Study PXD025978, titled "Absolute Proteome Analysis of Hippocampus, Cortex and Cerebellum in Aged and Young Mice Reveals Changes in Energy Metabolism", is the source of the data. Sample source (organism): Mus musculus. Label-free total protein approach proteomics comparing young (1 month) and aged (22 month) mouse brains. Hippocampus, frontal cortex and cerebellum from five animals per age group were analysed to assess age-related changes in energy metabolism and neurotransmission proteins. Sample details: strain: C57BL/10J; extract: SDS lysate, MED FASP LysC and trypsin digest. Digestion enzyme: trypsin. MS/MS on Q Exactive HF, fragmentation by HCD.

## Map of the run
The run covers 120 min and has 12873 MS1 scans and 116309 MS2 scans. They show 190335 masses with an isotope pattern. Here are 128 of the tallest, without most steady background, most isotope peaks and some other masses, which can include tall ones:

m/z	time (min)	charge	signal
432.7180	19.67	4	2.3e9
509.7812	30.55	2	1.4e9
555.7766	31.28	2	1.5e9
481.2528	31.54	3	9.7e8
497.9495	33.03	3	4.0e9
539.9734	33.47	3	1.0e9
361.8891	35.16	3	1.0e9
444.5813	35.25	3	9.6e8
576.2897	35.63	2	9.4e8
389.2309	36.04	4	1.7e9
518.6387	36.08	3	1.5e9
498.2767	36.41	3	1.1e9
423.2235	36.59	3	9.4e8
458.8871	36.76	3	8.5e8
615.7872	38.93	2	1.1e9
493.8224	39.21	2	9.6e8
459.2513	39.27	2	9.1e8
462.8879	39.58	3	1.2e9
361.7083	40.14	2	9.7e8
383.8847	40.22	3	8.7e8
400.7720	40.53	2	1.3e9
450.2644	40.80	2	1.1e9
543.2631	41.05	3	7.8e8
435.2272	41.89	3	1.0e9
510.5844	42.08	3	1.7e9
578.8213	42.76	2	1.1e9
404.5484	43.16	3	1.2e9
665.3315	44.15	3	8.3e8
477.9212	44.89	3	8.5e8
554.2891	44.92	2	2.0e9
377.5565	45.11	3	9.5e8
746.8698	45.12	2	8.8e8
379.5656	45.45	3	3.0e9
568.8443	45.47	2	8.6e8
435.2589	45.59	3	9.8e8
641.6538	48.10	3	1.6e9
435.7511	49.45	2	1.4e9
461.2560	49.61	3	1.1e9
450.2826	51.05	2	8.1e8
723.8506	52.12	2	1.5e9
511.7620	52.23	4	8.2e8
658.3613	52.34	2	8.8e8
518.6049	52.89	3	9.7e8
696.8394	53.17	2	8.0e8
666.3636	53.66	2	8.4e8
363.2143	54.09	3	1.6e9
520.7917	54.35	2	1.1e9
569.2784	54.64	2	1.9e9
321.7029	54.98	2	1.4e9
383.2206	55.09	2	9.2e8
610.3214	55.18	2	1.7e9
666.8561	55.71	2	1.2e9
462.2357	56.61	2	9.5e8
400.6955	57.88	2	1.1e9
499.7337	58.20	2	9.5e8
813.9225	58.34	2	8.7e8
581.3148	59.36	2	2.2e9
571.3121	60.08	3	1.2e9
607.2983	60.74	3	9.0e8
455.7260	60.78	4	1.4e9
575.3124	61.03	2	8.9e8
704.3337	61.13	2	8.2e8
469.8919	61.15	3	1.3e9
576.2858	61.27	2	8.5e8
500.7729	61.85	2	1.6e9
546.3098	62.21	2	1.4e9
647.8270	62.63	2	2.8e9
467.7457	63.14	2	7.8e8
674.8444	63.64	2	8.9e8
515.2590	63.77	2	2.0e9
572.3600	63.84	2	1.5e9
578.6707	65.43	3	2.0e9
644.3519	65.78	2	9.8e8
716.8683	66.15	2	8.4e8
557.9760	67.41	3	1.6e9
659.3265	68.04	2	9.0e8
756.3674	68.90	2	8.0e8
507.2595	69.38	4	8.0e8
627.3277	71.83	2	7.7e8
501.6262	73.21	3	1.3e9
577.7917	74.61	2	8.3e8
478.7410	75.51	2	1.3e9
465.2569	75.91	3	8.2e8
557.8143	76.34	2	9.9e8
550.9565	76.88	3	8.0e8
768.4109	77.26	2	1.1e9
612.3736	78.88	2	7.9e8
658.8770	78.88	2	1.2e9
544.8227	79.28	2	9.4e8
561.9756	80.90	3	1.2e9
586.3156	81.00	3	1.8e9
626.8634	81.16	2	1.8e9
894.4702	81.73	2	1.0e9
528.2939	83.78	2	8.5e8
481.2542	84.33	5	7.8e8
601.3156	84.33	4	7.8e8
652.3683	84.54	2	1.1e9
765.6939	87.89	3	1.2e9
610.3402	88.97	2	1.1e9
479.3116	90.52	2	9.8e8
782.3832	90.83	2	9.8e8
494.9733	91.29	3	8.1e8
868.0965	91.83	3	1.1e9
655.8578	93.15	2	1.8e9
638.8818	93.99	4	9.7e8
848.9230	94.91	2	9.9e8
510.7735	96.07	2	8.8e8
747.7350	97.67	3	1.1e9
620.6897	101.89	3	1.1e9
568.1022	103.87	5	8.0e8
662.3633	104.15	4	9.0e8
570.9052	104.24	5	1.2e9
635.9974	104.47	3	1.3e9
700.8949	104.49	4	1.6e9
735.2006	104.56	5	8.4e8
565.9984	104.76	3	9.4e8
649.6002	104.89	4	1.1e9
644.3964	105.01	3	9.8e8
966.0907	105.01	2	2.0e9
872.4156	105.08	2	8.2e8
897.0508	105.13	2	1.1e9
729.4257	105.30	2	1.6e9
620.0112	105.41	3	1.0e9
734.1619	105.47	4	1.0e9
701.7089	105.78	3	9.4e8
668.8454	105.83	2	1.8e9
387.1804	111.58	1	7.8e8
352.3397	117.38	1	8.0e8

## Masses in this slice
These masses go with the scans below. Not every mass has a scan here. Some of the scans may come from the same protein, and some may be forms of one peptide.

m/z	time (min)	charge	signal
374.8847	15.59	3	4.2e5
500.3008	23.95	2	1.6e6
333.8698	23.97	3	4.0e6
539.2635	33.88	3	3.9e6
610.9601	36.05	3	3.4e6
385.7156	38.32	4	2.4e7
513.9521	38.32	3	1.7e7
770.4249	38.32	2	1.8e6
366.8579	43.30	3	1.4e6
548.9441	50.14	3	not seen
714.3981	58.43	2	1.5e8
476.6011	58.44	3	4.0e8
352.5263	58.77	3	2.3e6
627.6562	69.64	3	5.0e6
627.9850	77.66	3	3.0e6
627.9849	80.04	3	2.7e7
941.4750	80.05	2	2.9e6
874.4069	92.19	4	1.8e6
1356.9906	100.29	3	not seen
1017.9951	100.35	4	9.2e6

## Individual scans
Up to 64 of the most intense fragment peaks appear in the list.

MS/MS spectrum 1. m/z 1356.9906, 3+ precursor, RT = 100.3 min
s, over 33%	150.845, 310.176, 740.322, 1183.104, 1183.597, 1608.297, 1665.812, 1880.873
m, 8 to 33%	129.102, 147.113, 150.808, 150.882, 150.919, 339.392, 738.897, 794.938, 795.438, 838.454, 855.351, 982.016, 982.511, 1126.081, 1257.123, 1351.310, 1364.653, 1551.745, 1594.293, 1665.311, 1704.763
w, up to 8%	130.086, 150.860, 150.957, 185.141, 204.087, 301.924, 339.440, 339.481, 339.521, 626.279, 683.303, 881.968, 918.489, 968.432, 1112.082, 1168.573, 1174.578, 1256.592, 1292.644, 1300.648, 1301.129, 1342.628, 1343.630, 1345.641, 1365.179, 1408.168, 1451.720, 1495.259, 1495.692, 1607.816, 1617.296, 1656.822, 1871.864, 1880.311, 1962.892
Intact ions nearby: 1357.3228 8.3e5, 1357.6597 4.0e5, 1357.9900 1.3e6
Fragment ions:
- y(1) +K, 147.113
- y(2) +Y, 310.176
- y(6), 626.279
- y(7) +G, 683.303
- y(8) +G, 740.322
- y(9) +N[+0.9840], 855.351
- y(10) +L, 968.432
- y(14), 1342.628
- y(17) +FSQ, 1704.763
- b(15)++, 794.938
- b(16)++ +S, 838.454
- b(17)++ +S, 881.968
- b(19)++ +AE, 982.016
- b(23)++, 1183.104
- b(31)++, 1607.816
- b(32)++ +N[+0.9840], 1665.311
- y(1)-H2O, 129.102
- y(1)-NH3, 130.086
- b(23)-NH3++, 1174.578
- b(32)-NH3++, 1656.822
- b(38)-NH3++, 1871.864
- prec-NH3+++, 1351.310
- b(15)++ isotope, 795.438
- b(19)++ isotope, 982.511
- b(23)++ isotope, 1183.597
- y(14) isotope, 1343.630
Rank 1: RSALAPRLAYSSAMLSSAESSLDFSQSSSLLN[+0.9840]GGSGGDYK 0.85
From: Neurofilament medium polypeptide (Nefm, P08553)

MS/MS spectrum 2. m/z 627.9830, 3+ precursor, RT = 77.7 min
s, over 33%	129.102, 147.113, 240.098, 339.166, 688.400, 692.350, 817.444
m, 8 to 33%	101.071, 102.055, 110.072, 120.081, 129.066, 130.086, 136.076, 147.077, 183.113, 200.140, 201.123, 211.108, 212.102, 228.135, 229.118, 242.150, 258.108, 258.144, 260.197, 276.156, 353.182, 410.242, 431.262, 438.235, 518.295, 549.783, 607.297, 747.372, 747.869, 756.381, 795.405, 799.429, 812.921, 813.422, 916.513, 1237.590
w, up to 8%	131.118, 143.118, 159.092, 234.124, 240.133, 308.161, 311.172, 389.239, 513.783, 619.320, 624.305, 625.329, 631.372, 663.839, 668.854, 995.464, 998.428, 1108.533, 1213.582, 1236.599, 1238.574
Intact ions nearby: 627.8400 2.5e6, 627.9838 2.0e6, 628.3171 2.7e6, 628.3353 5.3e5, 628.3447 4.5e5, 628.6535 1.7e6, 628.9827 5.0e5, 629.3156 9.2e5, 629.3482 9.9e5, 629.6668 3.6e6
Fragment ions:
- y(1) +K, 147.113
- y(2) +E, 276.156
- y(3) +I, 389.239
- y(9)++, 549.783
- y(10) +N[+0.9840], 1213.582
- y(10)++, 607.297
- y(11)++ +L, 663.839
- y(12)++ +G, 692.350
- y(13)++ +Q, 756.381
- y(14)++ +L, 812.921
- b(2) +EQ, 258.108
- y(1)-H2O, 129.102
- y(1)-NH3, 130.086
- y(2)-H2O, 258.144
- y(13)-H2O++, 747.372
- y(13)-NH3++, 747.869
- b(2)-H2O, 240.098
- b(3)-H2O, 353.182
- a(1), 102.055
- imm Q, 101.071
- imm F, 120.081
- imm Y, 136.076
- y(14)++ isotope, 813.422
Rank 1: EQLQGLN[+0.9840]DRFAGYIEK 0.98
From: Neurofilament medium polypeptide (Nefm, P08553)

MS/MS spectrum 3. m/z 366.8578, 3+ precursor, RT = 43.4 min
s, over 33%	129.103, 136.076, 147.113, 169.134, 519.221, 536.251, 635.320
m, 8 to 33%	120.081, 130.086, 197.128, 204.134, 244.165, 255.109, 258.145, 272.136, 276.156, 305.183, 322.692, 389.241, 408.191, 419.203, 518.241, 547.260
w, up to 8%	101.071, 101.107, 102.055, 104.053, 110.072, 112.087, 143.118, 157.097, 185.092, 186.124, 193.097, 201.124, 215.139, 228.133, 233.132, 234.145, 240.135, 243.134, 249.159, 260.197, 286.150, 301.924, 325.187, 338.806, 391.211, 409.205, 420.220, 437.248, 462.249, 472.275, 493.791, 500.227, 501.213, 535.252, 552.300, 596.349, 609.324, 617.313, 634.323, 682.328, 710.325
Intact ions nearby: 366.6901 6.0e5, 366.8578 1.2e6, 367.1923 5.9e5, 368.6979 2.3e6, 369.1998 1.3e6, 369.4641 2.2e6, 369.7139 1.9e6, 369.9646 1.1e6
Compared with scan 2, the neutral mass is about 783.38 Da lighter. Shared peaks include that scan's y(1), y(2) and y(3).
Fragment ions:
- y(1) +K, 147.113
- y(2) +E, 276.156
- y(3) +I, 389.241
- y(4) +Y, 552.300
- y(5) +G, 609.324
- b(2) +DR, 272.136
- b(3) +F, 419.203
- b(5) +AG, 547.260
- b(6) +Y, 710.325
- y(1)-H2O, 129.103
- y(1)-NH3, 130.086
- y(2)-H2O, 258.145
- b(2)-NH3, 255.109
- a(3), 391.211
- a(6), 682.328
- imm K, 101.107
- imm E, 102.055
- imm R-NH3, 112.087
- imm F, 120.081
- imm Y, 136.076
Rank 1: DRFAGYIEK 0.99
From: Neurofilament medium polypeptide (Nefm, P08553)

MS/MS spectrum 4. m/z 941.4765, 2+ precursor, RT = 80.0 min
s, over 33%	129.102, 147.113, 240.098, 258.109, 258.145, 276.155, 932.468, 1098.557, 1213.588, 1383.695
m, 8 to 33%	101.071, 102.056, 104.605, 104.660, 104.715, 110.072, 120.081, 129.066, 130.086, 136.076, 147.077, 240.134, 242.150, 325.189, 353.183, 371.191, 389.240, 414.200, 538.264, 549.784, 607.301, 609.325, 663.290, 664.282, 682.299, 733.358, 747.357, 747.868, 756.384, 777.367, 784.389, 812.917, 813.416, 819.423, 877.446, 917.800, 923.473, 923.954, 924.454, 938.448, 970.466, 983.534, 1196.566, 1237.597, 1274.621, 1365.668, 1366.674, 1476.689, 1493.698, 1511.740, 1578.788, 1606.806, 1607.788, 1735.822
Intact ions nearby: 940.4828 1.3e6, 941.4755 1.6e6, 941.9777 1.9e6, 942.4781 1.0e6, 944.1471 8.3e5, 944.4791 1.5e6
The same neutral mass as scan 2, in a different charge state, but 2 min later. Recurring here: scan 2's y(1), y(2), y(3), y(9)++, y(10), y(10)++, y(13)++ and y(14)++.
Fragment ions:
- y(1) +K, 147.113
- y(2) +E, 276.155
- y(3) +I, 389.240
- y(5) +GY, 609.325
- y(8) +RFA, 983.534
- y(9) +D, 1098.557
- y(9)++, 549.784
- y(10) +N[+0.9840], 1213.588
- y(10)++, 607.301
- y(12) +GL, 1383.695
- y(13) +Q, 1511.740
- y(13)++, 756.384
- y(14)++ +L, 812.917
- b(2) +EQ, 258.109
- b(3) +L, 371.191
- b(7), 784.389
- b(13), 1493.698
- b(13)++, 747.357
- b(14) +I, 1606.806
- b(15) +E, 1735.822
- y(1)-H2O, 129.102
- y(1)-NH3, 130.086
- y(2)-H2O, 258.145
- y(10)-NH3, 1196.566
- y(12)-H2O, 1365.668
- y(12)-NH3, 1366.674
- y(13)-NH3++, 747.868
- y(14)-NH3, 1607.788
- b(2)-H2O, 240.098
- b(3)-H2O, 353.183
- b(5)-H2O, 538.264
- b(13)-NH3, 1476.689
- a(1), 102.056
- a(14), 1578.788
- prec-H2O++, 932.468
- internal-AG, 129.066
- internal-QL, 242.150
- internal-QGLN[+0.9840], 414.200
- imm Q, 101.071
- imm F, 120.081
- imm Y, 136.076
- y(14)++ isotope, 813.416
Rank 1: EQLQGLN[+0.9840]DRFAGYIEK 0.99
From: Neurofilament medium polypeptide (Nefm, P08553)

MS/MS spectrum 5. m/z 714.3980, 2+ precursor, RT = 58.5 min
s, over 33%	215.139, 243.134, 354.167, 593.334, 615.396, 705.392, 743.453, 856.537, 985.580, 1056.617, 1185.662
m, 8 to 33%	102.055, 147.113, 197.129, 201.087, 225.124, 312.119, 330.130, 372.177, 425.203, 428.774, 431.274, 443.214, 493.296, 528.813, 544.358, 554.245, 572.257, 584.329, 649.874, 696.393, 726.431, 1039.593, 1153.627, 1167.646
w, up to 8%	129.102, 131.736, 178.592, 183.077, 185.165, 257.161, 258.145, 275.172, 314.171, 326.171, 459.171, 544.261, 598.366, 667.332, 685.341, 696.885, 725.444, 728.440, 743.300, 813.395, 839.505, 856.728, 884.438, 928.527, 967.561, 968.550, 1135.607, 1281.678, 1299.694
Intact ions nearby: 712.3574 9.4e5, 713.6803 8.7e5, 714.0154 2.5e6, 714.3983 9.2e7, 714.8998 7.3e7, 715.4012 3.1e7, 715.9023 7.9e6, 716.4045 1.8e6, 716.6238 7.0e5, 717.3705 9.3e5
Fragment ions:
- y(1) +K, 147.113
- y(2) +Q, 275.172
- y(3) +R, 431.274
- y(4) +L, 544.358
- y(5) +A, 615.396
- y(6) +Q, 743.453
- y(7) +I, 856.537
- y(7)++, 428.774
- y(8) +E, 985.580
- y(8)++, 493.296
- y(9) +A, 1056.617
- y(9)++, 528.813
- y(10) +E, 1185.662
- y(10)++, 593.334
- y(11)++ +I, 649.874
- b(2) +EI, 243.134
- b(3) +E, 372.177
- b(4) +A, 443.214
- b(5) +E, 572.257
- b(6) +I, 685.341
- b(7) +Q, 813.395
- b(8) +A, 884.438
- b(10) +LR, 1153.627
- b(11) +Q, 1281.678
- y(1)-H2O, 129.102
- y(2)-H2O, 257.161
- y(2)-NH3, 258.145
- y(5)-NH3, 598.366
- y(6)-NH3, 726.431
- y(7)-NH3, 839.505
- y(8)-H2O, 967.561
- y(8)-NH3, 968.550
- y(9)-NH3, 1039.593
- y(10)-H2O, 1167.646
- y(10)-H2O++, 584.329
- b(2)-H2O, 225.124
- b(3)-H2O, 354.167
- b(4)-H2O, 425.203
- b(5)-H2O, 554.245
- b(6)-H2O, 667.332
- b(10)-H2O, 1135.607
- a(1), 102.055
- a(2), 215.139
- a(5), 544.261
- prec-H2O++, 705.392
- internal-EA-H2O, 183.077
- internal-EA, 201.087
- internal-EAE-H2O, 312.119
- internal-IEA, 314.171
- internal-EAE, 330.130
Rank 1: EIEAEIQALRQK 0.99
From: Neurofilament medium polypeptide (Nefm, P08553)

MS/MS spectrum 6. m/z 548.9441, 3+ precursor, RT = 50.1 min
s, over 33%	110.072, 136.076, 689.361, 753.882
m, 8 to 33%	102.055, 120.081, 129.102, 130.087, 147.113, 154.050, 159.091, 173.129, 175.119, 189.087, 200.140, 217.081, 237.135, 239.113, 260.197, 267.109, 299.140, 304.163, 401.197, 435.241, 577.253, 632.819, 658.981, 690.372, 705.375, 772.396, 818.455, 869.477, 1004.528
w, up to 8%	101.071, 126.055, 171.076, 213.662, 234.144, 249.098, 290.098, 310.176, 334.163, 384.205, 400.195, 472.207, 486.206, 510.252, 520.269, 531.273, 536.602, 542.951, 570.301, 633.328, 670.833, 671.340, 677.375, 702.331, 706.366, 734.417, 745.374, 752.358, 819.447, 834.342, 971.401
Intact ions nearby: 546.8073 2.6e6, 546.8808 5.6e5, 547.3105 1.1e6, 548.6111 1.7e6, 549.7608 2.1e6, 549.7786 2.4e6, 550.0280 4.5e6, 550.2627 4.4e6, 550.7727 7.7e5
Fragment ions:
- y(1) +R, 175.119
- y(2) +E, 304.163
- y(6), 752.358
- y(10)++, 632.819
- y(11)++ +I, 689.361
- y(12)++ +E, 753.882
- b(2) +HE, 267.109
- b(11)++, 670.833
- y(12)-NH3++, 745.374
- b(2)-H2O, 249.098
- a(2), 239.113
- imm E, 102.055
- imm H, 110.072
- imm F, 120.081
- b(11)++ isotope, 671.340
Rank 1: HEIENLRAFTEER isolated at M+1 0.99
From: Inverted formin-2 (Inf2, Q0GNC1)

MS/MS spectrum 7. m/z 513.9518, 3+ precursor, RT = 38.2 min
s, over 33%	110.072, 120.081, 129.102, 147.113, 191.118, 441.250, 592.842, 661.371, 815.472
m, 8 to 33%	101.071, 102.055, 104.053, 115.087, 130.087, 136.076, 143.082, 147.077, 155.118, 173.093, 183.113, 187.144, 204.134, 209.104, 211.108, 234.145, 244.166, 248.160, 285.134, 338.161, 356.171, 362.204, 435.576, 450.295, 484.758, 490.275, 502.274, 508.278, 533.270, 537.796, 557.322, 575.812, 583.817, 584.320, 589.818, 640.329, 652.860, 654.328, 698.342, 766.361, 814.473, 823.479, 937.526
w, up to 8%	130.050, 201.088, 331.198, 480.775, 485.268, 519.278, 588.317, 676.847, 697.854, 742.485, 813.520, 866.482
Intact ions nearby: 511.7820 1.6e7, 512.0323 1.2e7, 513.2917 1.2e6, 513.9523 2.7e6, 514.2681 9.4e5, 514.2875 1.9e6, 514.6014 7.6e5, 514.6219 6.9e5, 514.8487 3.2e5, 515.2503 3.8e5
Fragment ions:
- y(1) +K, 147.113
- y(2) +T, 248.160
- y(3) +N, 362.204
- y(10)++, 557.322
- y(11)++ +A, 592.842
- y(12)++ +H, 661.371
- y(12)+++, 441.250
- y(13)+++ +F, 490.275
- b(3) +AFH, 356.171
- b(9)++, 484.758
- y(1)-H2O, 129.102
- y(1)-NH3, 130.087
- y(3)-NH3++, 173.093
- y(12)-NH3++, 652.860
- b(3)-H2O, 338.161
- a(2), 191.118
- prec-NH3+++, 508.278
- internal-AA-CO, 115.087
- internal-AA, 143.082
- internal-HA, 209.104
- internal-FH, 285.134
- imm H, 110.072
- imm F, 120.081
Rank 1: AFHAALRNSPINTK 0.99
From: Actin-related protein 2/3 complex subunit 5-like protein (Arpc5l, Q9D898)

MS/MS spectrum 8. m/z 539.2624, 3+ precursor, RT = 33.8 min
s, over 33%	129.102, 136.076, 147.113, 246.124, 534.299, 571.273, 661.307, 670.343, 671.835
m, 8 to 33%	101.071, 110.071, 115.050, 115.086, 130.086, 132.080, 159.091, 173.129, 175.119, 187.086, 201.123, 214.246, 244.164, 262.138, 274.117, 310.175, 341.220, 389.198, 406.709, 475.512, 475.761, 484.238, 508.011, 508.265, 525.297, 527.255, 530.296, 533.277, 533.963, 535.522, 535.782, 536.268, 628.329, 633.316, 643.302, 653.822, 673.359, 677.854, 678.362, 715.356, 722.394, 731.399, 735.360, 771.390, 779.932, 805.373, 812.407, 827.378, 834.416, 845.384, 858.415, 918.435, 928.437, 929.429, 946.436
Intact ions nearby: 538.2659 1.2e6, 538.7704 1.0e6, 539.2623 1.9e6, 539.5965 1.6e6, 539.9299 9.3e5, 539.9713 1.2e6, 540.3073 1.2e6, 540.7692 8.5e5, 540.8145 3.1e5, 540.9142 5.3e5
Fragment ions:
- y(1) +K, 147.113
- y(2) +Y, 310.175
- y(4) +SS, 484.238
- y(5) +S, 571.273
- y(6) +V, 670.343
- y(7) +T, 771.390
- y(8) +S, 858.415
- y(12)++, 628.329
- y(13)++ +S, 671.835
- b(2) +SW, 274.117
- b(6), 661.307
- b(8) +PS, 845.384
- b(9) +T, 946.436
- y(1)-H2O, 129.102
- y(1)-NH3, 130.086
- b(6)-H2O, 643.302
- b(8)-H2O, 827.378
- b(9)-H2O, 928.437
- b(9)-NH3, 929.429
- a(2), 246.124
- a(6), 633.316
- internal-TV-CO, 173.129
- internal-TV, 201.123
- imm Y, 136.076
- imm W, 159.091
Rank 1: SWSRGSPSTVSSSYK 0.99
From: Neurofilament medium polypeptide (Nefm, P08553)

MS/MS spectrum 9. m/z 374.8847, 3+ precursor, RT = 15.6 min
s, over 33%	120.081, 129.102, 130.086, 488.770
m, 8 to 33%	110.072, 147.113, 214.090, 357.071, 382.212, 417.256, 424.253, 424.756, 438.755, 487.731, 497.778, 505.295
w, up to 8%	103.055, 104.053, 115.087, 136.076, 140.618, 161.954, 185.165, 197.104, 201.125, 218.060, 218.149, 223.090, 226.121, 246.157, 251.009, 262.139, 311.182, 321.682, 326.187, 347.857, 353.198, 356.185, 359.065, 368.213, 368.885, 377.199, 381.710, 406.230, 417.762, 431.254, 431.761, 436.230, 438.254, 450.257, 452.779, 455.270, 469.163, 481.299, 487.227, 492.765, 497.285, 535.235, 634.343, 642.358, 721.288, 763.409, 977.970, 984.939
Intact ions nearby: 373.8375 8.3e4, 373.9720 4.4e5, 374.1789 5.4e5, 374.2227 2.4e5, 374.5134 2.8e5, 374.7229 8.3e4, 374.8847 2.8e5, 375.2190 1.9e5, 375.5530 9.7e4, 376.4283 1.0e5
Fragment ions:
- y(1) +K, 147.113
- y(2) +D, 262.139
- b(3) +GRP, 311.182
- b(6)++ +RPS, 326.187
- b(8)++ +PL, 431.254
- b(9)++ +D, 488.770
- y(1)-H2O, 129.102
- y(1)-NH3, 130.086
- b(2)-NH3, 197.104
- b(4)-NH3, 450.257
- b(6)-NH3, 634.343
- prec-H2O+++, 368.885
Rank 1: GRPRPSPLDK 0.85
From: Inverted formin-2 (Inf2, Q0GNC1)

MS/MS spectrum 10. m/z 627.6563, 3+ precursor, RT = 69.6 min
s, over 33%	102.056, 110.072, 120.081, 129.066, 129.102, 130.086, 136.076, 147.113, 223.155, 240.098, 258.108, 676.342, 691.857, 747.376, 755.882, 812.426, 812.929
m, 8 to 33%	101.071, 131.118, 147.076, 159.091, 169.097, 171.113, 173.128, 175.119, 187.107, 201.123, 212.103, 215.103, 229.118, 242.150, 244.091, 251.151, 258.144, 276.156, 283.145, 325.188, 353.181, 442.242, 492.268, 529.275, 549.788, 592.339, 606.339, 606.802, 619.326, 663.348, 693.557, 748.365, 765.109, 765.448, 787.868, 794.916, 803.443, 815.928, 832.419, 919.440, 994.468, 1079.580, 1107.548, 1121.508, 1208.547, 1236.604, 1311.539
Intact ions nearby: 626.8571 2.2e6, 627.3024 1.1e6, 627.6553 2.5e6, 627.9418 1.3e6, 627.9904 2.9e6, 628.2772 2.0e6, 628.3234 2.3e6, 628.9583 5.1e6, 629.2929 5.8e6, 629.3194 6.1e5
Against scan 2, the neutral mass is about 0.98 Da lighter. The peaks in common include scan 2's b(2), y(1), y(2) and y(9)++. Shifted by that mass, divided by the ion's charge: scan 2's y(10)++ to 606.802, y(11)++ to 663.348, y(12)++ to 691.857, y(13)++ to 755.882, y(14)++ to 812.426.
Fragment ions:
- y(1) +K, 147.113
- y(2) +E, 276.156
- y(8)++, 492.268
- y(9)++ +D, 549.788
- y(10)++ +N, 606.802
- y(11)++ +L, 663.348
- y(12)++ +G, 691.857
- y(13)++ +Q, 755.882
- y(14)++ +L, 812.426
- b(2) +EQ, 258.108
- y(1)-H2O, 129.102
- y(1)-NH3, 130.086
- y(2)-H2O, 258.144
- y(13)-NH3++, 747.376
- b(2)-H2O, 240.098
- b(3)-H2O, 353.181
- a(1), 102.056
- internal-AG, 129.066
- internal-GL, 171.113
- internal-QL, 242.150
- imm Q, 101.071
- imm F, 120.081
- imm Y, 136.076
- y(14)++ isotope, 812.929
Rank 1: EQLQGLNDRFAGYIEK 0.99
From: Neurofilament medium polypeptide (Nefm, P08553)

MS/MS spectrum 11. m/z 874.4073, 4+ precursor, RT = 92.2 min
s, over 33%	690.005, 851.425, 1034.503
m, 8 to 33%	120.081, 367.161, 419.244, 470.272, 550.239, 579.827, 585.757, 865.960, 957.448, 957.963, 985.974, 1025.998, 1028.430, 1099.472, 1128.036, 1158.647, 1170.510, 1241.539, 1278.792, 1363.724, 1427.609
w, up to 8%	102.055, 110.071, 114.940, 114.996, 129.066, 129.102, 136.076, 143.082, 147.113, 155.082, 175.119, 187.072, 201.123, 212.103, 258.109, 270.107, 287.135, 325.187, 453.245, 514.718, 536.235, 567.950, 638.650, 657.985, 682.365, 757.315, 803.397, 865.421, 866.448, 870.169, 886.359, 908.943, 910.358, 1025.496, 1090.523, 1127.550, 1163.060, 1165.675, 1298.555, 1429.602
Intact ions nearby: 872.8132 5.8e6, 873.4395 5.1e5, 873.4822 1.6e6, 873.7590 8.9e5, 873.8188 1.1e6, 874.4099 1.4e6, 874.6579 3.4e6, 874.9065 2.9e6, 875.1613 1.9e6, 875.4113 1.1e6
Fragment ions:
- y(1) +R, 175.119
- y(3) +ML, 419.244
- y(10), 1158.647
- y(10)++, 579.827
- y(15)++, 851.425
- y(15)+++, 567.950
- y(16)++ +D, 908.943
- y(17)+++ +P, 638.650
- y(18)++ +G, 985.974
- y(19)++ +P, 1034.503
- y(19)+++, 690.005
- y(22)++ +AGE, 1163.060
- b(6), 757.315
- b(7) +E, 886.359
- b(9) +AA, 1028.430
- b(9)++, 514.718
- b(10) +A, 1099.472
- b(10)++, 550.239
- b(11) +A, 1170.510
- b(11)++, 585.757
- b(12) +A, 1241.539
- b(13) +G, 1298.555
- b(14) +E, 1427.609
- y(19)-H2O++, 1025.496
- y(19)-NH3++, 1025.998
- y(20)-NH3++, 1090.523
- internal-AG, 129.066
- internal-AA, 143.082
- internal-PG, 155.082
- internal-GE, 187.072
- internal-AGE, 258.109
- internal-GPD, 270.107
- internal-PGPD, 367.161
- imm E, 102.055
- imm H, 110.071
- imm F, 120.081
Rank 1: FVDEHEEAAAAAGEPGPDPCEVDGLLRQGDMLR 0.90
From: Actin-related protein 2/3 complex subunit 5-like protein (Arpc5l, Q9D898)

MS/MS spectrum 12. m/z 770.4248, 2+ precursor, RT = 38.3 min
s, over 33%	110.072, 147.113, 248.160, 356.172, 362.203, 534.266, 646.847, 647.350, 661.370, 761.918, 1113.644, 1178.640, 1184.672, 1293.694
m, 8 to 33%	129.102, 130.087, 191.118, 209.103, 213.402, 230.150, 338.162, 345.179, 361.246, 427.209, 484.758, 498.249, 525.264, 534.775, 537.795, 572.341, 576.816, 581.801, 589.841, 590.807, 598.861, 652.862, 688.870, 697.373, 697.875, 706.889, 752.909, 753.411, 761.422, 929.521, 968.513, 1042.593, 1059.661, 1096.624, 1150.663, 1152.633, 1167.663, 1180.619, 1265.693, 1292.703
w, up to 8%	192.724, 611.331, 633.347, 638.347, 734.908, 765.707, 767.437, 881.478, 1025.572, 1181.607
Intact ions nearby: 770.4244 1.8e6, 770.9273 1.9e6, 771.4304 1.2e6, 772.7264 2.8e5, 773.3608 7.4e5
Same neutral mass as scan 7, at another charge and at about the same time. Shared peaks include that scan's b(3), b(9)++, y(1), y(2), y(3) and y(12)++.
Fragment ions:
- y(1) +K, 147.113
- y(2) +T, 248.160
- y(3) +N, 362.203
- y(5) +PI, 572.341
- y(8) +RNS, 929.521
- y(9) +L, 1042.593
- y(10) +A, 1113.644
- y(11) +A, 1184.672
- y(12)++ +H, 661.370
- y(13)++ +F, 734.908
- b(3) +AFH, 356.172
- b(4) +A, 427.209
- b(5) +A, 498.249
- b(6) +L, 611.331
- b(7) +R, 767.437
- b(8) +N, 881.478
- b(9) +S, 968.513
- b(9)++, 484.758
- b(11) +PI, 1178.640
- b(12) +N, 1292.703
- b(12)++, 646.847
- b(13)++ +T, 697.373
- y(1)-H2O, 129.102
- y(1)-NH3, 130.087
- y(2)-H2O, 230.150
- y(3)-NH3, 345.179
- y(9)-NH3, 1025.572
- y(10)-NH3, 1096.624
- y(11)-NH3, 1167.663
- y(12)-NH3++, 652.862
- b(3)-H2O, 338.162
- b(13)-NH3++, 688.870
- a(2), 191.118
- prec-H2O++, 761.422
- prec-NH3++, 761.918
- internal-HA, 209.103
- imm H, 110.072
- b(13)++ isotope, 697.875
Rank 1: AFHAALRNSPINTK 0.99
From: Actin-related protein 2/3 complex subunit 5-like protein (Arpc5l, Q9D898)

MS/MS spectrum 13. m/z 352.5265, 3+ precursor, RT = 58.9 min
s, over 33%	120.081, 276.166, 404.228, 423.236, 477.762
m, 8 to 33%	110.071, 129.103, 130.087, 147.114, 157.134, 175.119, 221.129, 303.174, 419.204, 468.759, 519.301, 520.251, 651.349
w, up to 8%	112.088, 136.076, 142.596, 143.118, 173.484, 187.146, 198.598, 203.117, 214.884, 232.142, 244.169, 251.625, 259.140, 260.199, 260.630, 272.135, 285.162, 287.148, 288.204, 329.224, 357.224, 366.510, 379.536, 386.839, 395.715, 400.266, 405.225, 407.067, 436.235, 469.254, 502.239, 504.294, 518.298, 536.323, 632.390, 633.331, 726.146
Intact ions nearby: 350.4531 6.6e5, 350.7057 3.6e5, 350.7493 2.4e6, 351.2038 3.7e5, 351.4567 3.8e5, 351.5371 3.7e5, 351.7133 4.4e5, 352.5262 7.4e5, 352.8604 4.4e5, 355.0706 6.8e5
Fragment ions:
- y(1) +R, 175.119
- y(2) +T, 276.166
- y(3) +F, 423.236
- y(4) +L, 536.323
- y(5) +D, 651.349
- y(6)++ +R, 404.228
- y(7)++ +F, 477.762
- b(3) +TFR, 405.225
- b(3)++, 203.117
- b(4) +D, 520.251
- b(4)++, 260.630
- b(5) +L, 633.331
- y(2)-NH3, 259.140
- y(4)-NH3, 519.301
- y(6)-NH3++, 395.715
- y(7)-H2O++, 468.759
- y(7)-NH3++, 469.254
- b(4)-H2O, 502.239
- b(4)-H2O++, 251.625
- a(2), 221.129
- internal-RD, 272.135
- internal-FRD, 419.204
- imm R-NH3, 112.088
- imm F, 120.081
Rank 1: TFRDLFTR 0.99
From: Inverted formin-2 (Inf2, Q0GNC1)

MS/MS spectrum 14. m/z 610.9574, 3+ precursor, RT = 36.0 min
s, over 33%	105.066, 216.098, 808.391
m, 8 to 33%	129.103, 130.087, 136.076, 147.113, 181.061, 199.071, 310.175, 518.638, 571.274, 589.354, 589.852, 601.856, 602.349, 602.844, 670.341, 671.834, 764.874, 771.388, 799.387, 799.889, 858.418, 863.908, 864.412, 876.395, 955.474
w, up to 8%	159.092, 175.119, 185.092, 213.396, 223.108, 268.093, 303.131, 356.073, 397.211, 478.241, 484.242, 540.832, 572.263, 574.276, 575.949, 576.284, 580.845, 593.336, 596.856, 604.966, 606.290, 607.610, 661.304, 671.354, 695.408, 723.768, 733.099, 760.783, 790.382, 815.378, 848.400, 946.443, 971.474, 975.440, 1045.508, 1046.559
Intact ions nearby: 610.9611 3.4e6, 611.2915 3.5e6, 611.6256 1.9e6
Compared with scan 8, this peptide measures about 215.09 Da heavier. Recurring here: scan 8's y(1), y(2), y(4), y(5), y(6), y(7), y(8) and y(13)++. Shifted by that mass: that scan's b(6) to 876.395 (b(8) here).
Fragment ions:
- y(1) +K, 147.113
- y(2) +Y, 310.175
- y(3) +S, 397.211
- y(4) +S, 484.242
- y(5) +S, 571.274
- y(6) +V, 670.341
- y(7) +T, 771.388
- y(8) +S, 858.418
- y(9) +P, 955.474
- y(9)++, 478.241
- y(13)++, 671.834
- y(14)++ +W, 764.874
- y(15)++ +S, 808.391
- b(2) +SQ, 216.098
- b(3) +S, 303.131
- b(8), 876.395
- y(1)-H2O, 129.103
- y(1)-NH3, 130.087
- y(15)-H2O++, 799.387
- y(16)-NH3++, 863.908
- b(2)-NH3, 199.071
- b(11)-H2O++, 572.263
- a(8), 848.400
- internal-SP, 185.092
- imm Y, 136.076
- imm W, 159.092
- y(15)-H2O++ isotope, 799.889
- y(16)-NH3++ isotope, 864.412
Rank 1: SQSWSRGSPSTVSSSYK 0.99
From: Neurofilament medium polypeptide (Nefm, P08553)

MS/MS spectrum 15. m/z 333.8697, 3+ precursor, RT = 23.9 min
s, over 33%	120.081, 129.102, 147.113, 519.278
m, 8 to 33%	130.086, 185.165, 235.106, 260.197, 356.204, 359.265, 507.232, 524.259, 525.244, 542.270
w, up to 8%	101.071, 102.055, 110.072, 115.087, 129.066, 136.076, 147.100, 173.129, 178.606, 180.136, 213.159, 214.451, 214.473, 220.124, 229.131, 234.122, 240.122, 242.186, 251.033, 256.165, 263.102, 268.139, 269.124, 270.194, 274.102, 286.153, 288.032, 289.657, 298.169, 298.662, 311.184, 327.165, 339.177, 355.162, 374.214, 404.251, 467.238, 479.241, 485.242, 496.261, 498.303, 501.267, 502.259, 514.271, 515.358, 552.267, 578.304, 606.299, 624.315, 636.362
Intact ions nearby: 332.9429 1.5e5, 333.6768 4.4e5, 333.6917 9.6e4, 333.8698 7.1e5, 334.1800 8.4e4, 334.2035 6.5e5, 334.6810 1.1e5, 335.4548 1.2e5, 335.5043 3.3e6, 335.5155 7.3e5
Fragment ions:
- y(1) +K, 147.113
- y(2) +L, 260.197
- y(3) +V, 359.265
- y(3)++, 180.136
- y(5) +GV, 515.358
- b(2) +ER, 286.153
- b(4) +AQ, 485.242
- b(5) +G, 542.270
- y(1)-H2O, 129.102
- y(1)-NH3, 130.086
- y(2)-H2O, 242.186
- b(2)-H2O, 268.139
- b(2)-NH3, 269.124
- b(3)-H2O, 339.177
- b(4)-H2O, 467.238
- b(4)-H2O++, 234.122
- b(5)-H2O, 524.259
- b(5)-NH3, 525.244
- b(6)-NH3, 624.315
- a(1), 102.055
- a(5), 514.271
- internal-GVV, 256.165
- internal-RAQ, 356.204
- imm Q, 101.071
Rank 1: ERAQGVVLK 0.99
From: Actin-related protein 2/3 complex subunit 5-like protein (Arpc5l, Q9D898)

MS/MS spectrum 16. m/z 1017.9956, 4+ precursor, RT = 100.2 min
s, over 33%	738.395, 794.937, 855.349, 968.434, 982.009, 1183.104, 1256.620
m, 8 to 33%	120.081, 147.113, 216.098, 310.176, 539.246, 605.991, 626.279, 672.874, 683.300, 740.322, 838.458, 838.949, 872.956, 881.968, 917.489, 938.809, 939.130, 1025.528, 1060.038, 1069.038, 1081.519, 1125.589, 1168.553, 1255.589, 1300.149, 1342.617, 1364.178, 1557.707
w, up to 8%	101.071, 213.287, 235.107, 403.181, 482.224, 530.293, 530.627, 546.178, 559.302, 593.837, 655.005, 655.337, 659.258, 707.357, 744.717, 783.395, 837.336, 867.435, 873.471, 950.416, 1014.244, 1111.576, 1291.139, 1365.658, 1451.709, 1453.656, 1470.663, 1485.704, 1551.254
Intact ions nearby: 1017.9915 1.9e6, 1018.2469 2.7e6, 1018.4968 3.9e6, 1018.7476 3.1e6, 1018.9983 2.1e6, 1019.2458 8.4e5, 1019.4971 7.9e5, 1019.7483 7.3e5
Same neutral mass as scan 1, in a different charge state and at about the same time. The peaks in common include scan 1's y(1), y(2), y(6), y(7), y(8), y(9), y(10) and y(14).
Fragment ions:
- y(1) +K, 147.113
- y(2) +Y, 310.176
- y(4) +GD, 482.224
- y(5) +G, 539.246
- y(6) +S, 626.279
- y(7) +G, 683.300
- y(8) +G, 740.322
- y(9) +N[+0.9840], 855.349
- y(10) +L, 968.434
- y(11) +L, 1081.519
- y(12) +S, 1168.553
- y(13) +S, 1255.589
- y(14) +S, 1342.617
- y(15) +Q, 1470.663
- y(16) +S, 1557.707
- b(11)++, 593.837
- b(13)++ +SA, 672.874
- b(14)++ +M, 738.395
- b(15)++ +L, 794.937
- b(15)+++, 530.293
- b(16)++ +S, 838.458
- b(16)+++, 559.302
- b(17)++ +S, 881.968
- b(18)++ +A, 917.489
- b(19)++ +E, 982.009
- b(19)+++, 655.005
- b(20)++ +S, 1025.528
- b(21)++ +S, 1069.038
- b(22)++ +L, 1125.589
- b(23)++ +D, 1183.104
- b(24)++ +F, 1256.620
- b(25)++ +S, 1300.149
- b(26)++ +Q, 1364.178
- b(27)+++ +S, 938.809
- b(30)++ +SSL, 1551.254
- y(9)-H2O, 837.336
- y(10)-H2O, 950.416
- y(15)-NH3, 1453.656
- b(17)-H2O++, 872.956
- b(21)-H2O++, 1060.038
- b(25)-H2O++, 1291.139
- b(29)-H2O++, 1485.704
- internal-SQ, 216.098
- internal-AY, 235.107
- internal-SSLD, 403.181
- imm Q, 101.071
- imm F, 120.081
- b(15)+++ isotope, 530.627
- b(19)+++ isotope, 655.337
Rank 1: RSALAPRLAYSSAMLSSAESSLDFSQSSSLLN[+0.9840]GGSGGDYK 0.99
From: Neurofilament medium polypeptide (Nefm, P08553)

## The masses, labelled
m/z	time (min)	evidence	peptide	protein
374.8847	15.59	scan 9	GRPRPSPLDK	Inf2
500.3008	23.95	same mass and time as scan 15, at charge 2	ERAQGVVLK	Arpc5l
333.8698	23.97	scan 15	ERAQGVVLK	Arpc5l
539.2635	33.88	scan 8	SWSRGSPSTVSSSYK	Nefm
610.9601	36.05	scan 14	SQSWSRGSPSTVSSSYK	Nefm
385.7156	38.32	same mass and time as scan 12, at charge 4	AFHAALRNSPINTK	Arpc5l
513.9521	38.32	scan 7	AFHAALRNSPINTK	Arpc5l
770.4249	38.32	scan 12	AFHAALRNSPINTK	Arpc5l
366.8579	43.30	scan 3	DRFAGYIEK	Nefm
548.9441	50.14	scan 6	HEIENLRAFTEER isolated at M+1	Inf2
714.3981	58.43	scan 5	EIEAEIQALRQK	Nefm
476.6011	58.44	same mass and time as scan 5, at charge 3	EIEAEIQALRQK	Nefm
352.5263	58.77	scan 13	TFRDLFTR	Inf2
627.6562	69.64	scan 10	EQLQGLNDRFAGYIEK	Nefm
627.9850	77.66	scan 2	EQLQGLN[+0.9840]DRFAGYIEK	Nefm
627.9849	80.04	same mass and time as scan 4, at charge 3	EQLQGLN[+0.9840]DRFAGYIEK	Nefm
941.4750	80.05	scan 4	EQLQGLN[+0.9840]DRFAGYIEK	Nefm
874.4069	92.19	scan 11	FVDEHEEAAAAAGEPGPDPCEVDGLLRQGDMLR	Arpc5l
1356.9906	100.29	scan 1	RSALAPRLAYSSAMLSSAESSLDFSQSSSLLN[+0.9840]GGSGGDYK	Nefm
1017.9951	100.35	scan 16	RSALAPRLAYSSAMLSSAESSLDFSQSSSLLN[+0.9840]GGSGGDYK	Nefm

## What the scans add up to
- Scans 1, 2, 3, 4, 5, 8, 10, 14 and 16: 6 peptides of Neurofilament medium polypeptide (Nefm, P08553). These scans cover residues 37-93, 101-116 and 126-137 of its 848 residues.
- Scans 6, 9 and 13: 3 peptides of Inverted formin-2 (Inf2, Q0GNC1). These scans cover residues 346-355, 716-728 and 948-955 of its 1273 residues.
- Scans 7, 11, 12 and 15: 3 peptides of Actin-related protein 2/3 complex subunit 5-like protein (Arpc5l, Q9D898). These scans cover residues 23-69 and 75-83 of its 153 residues.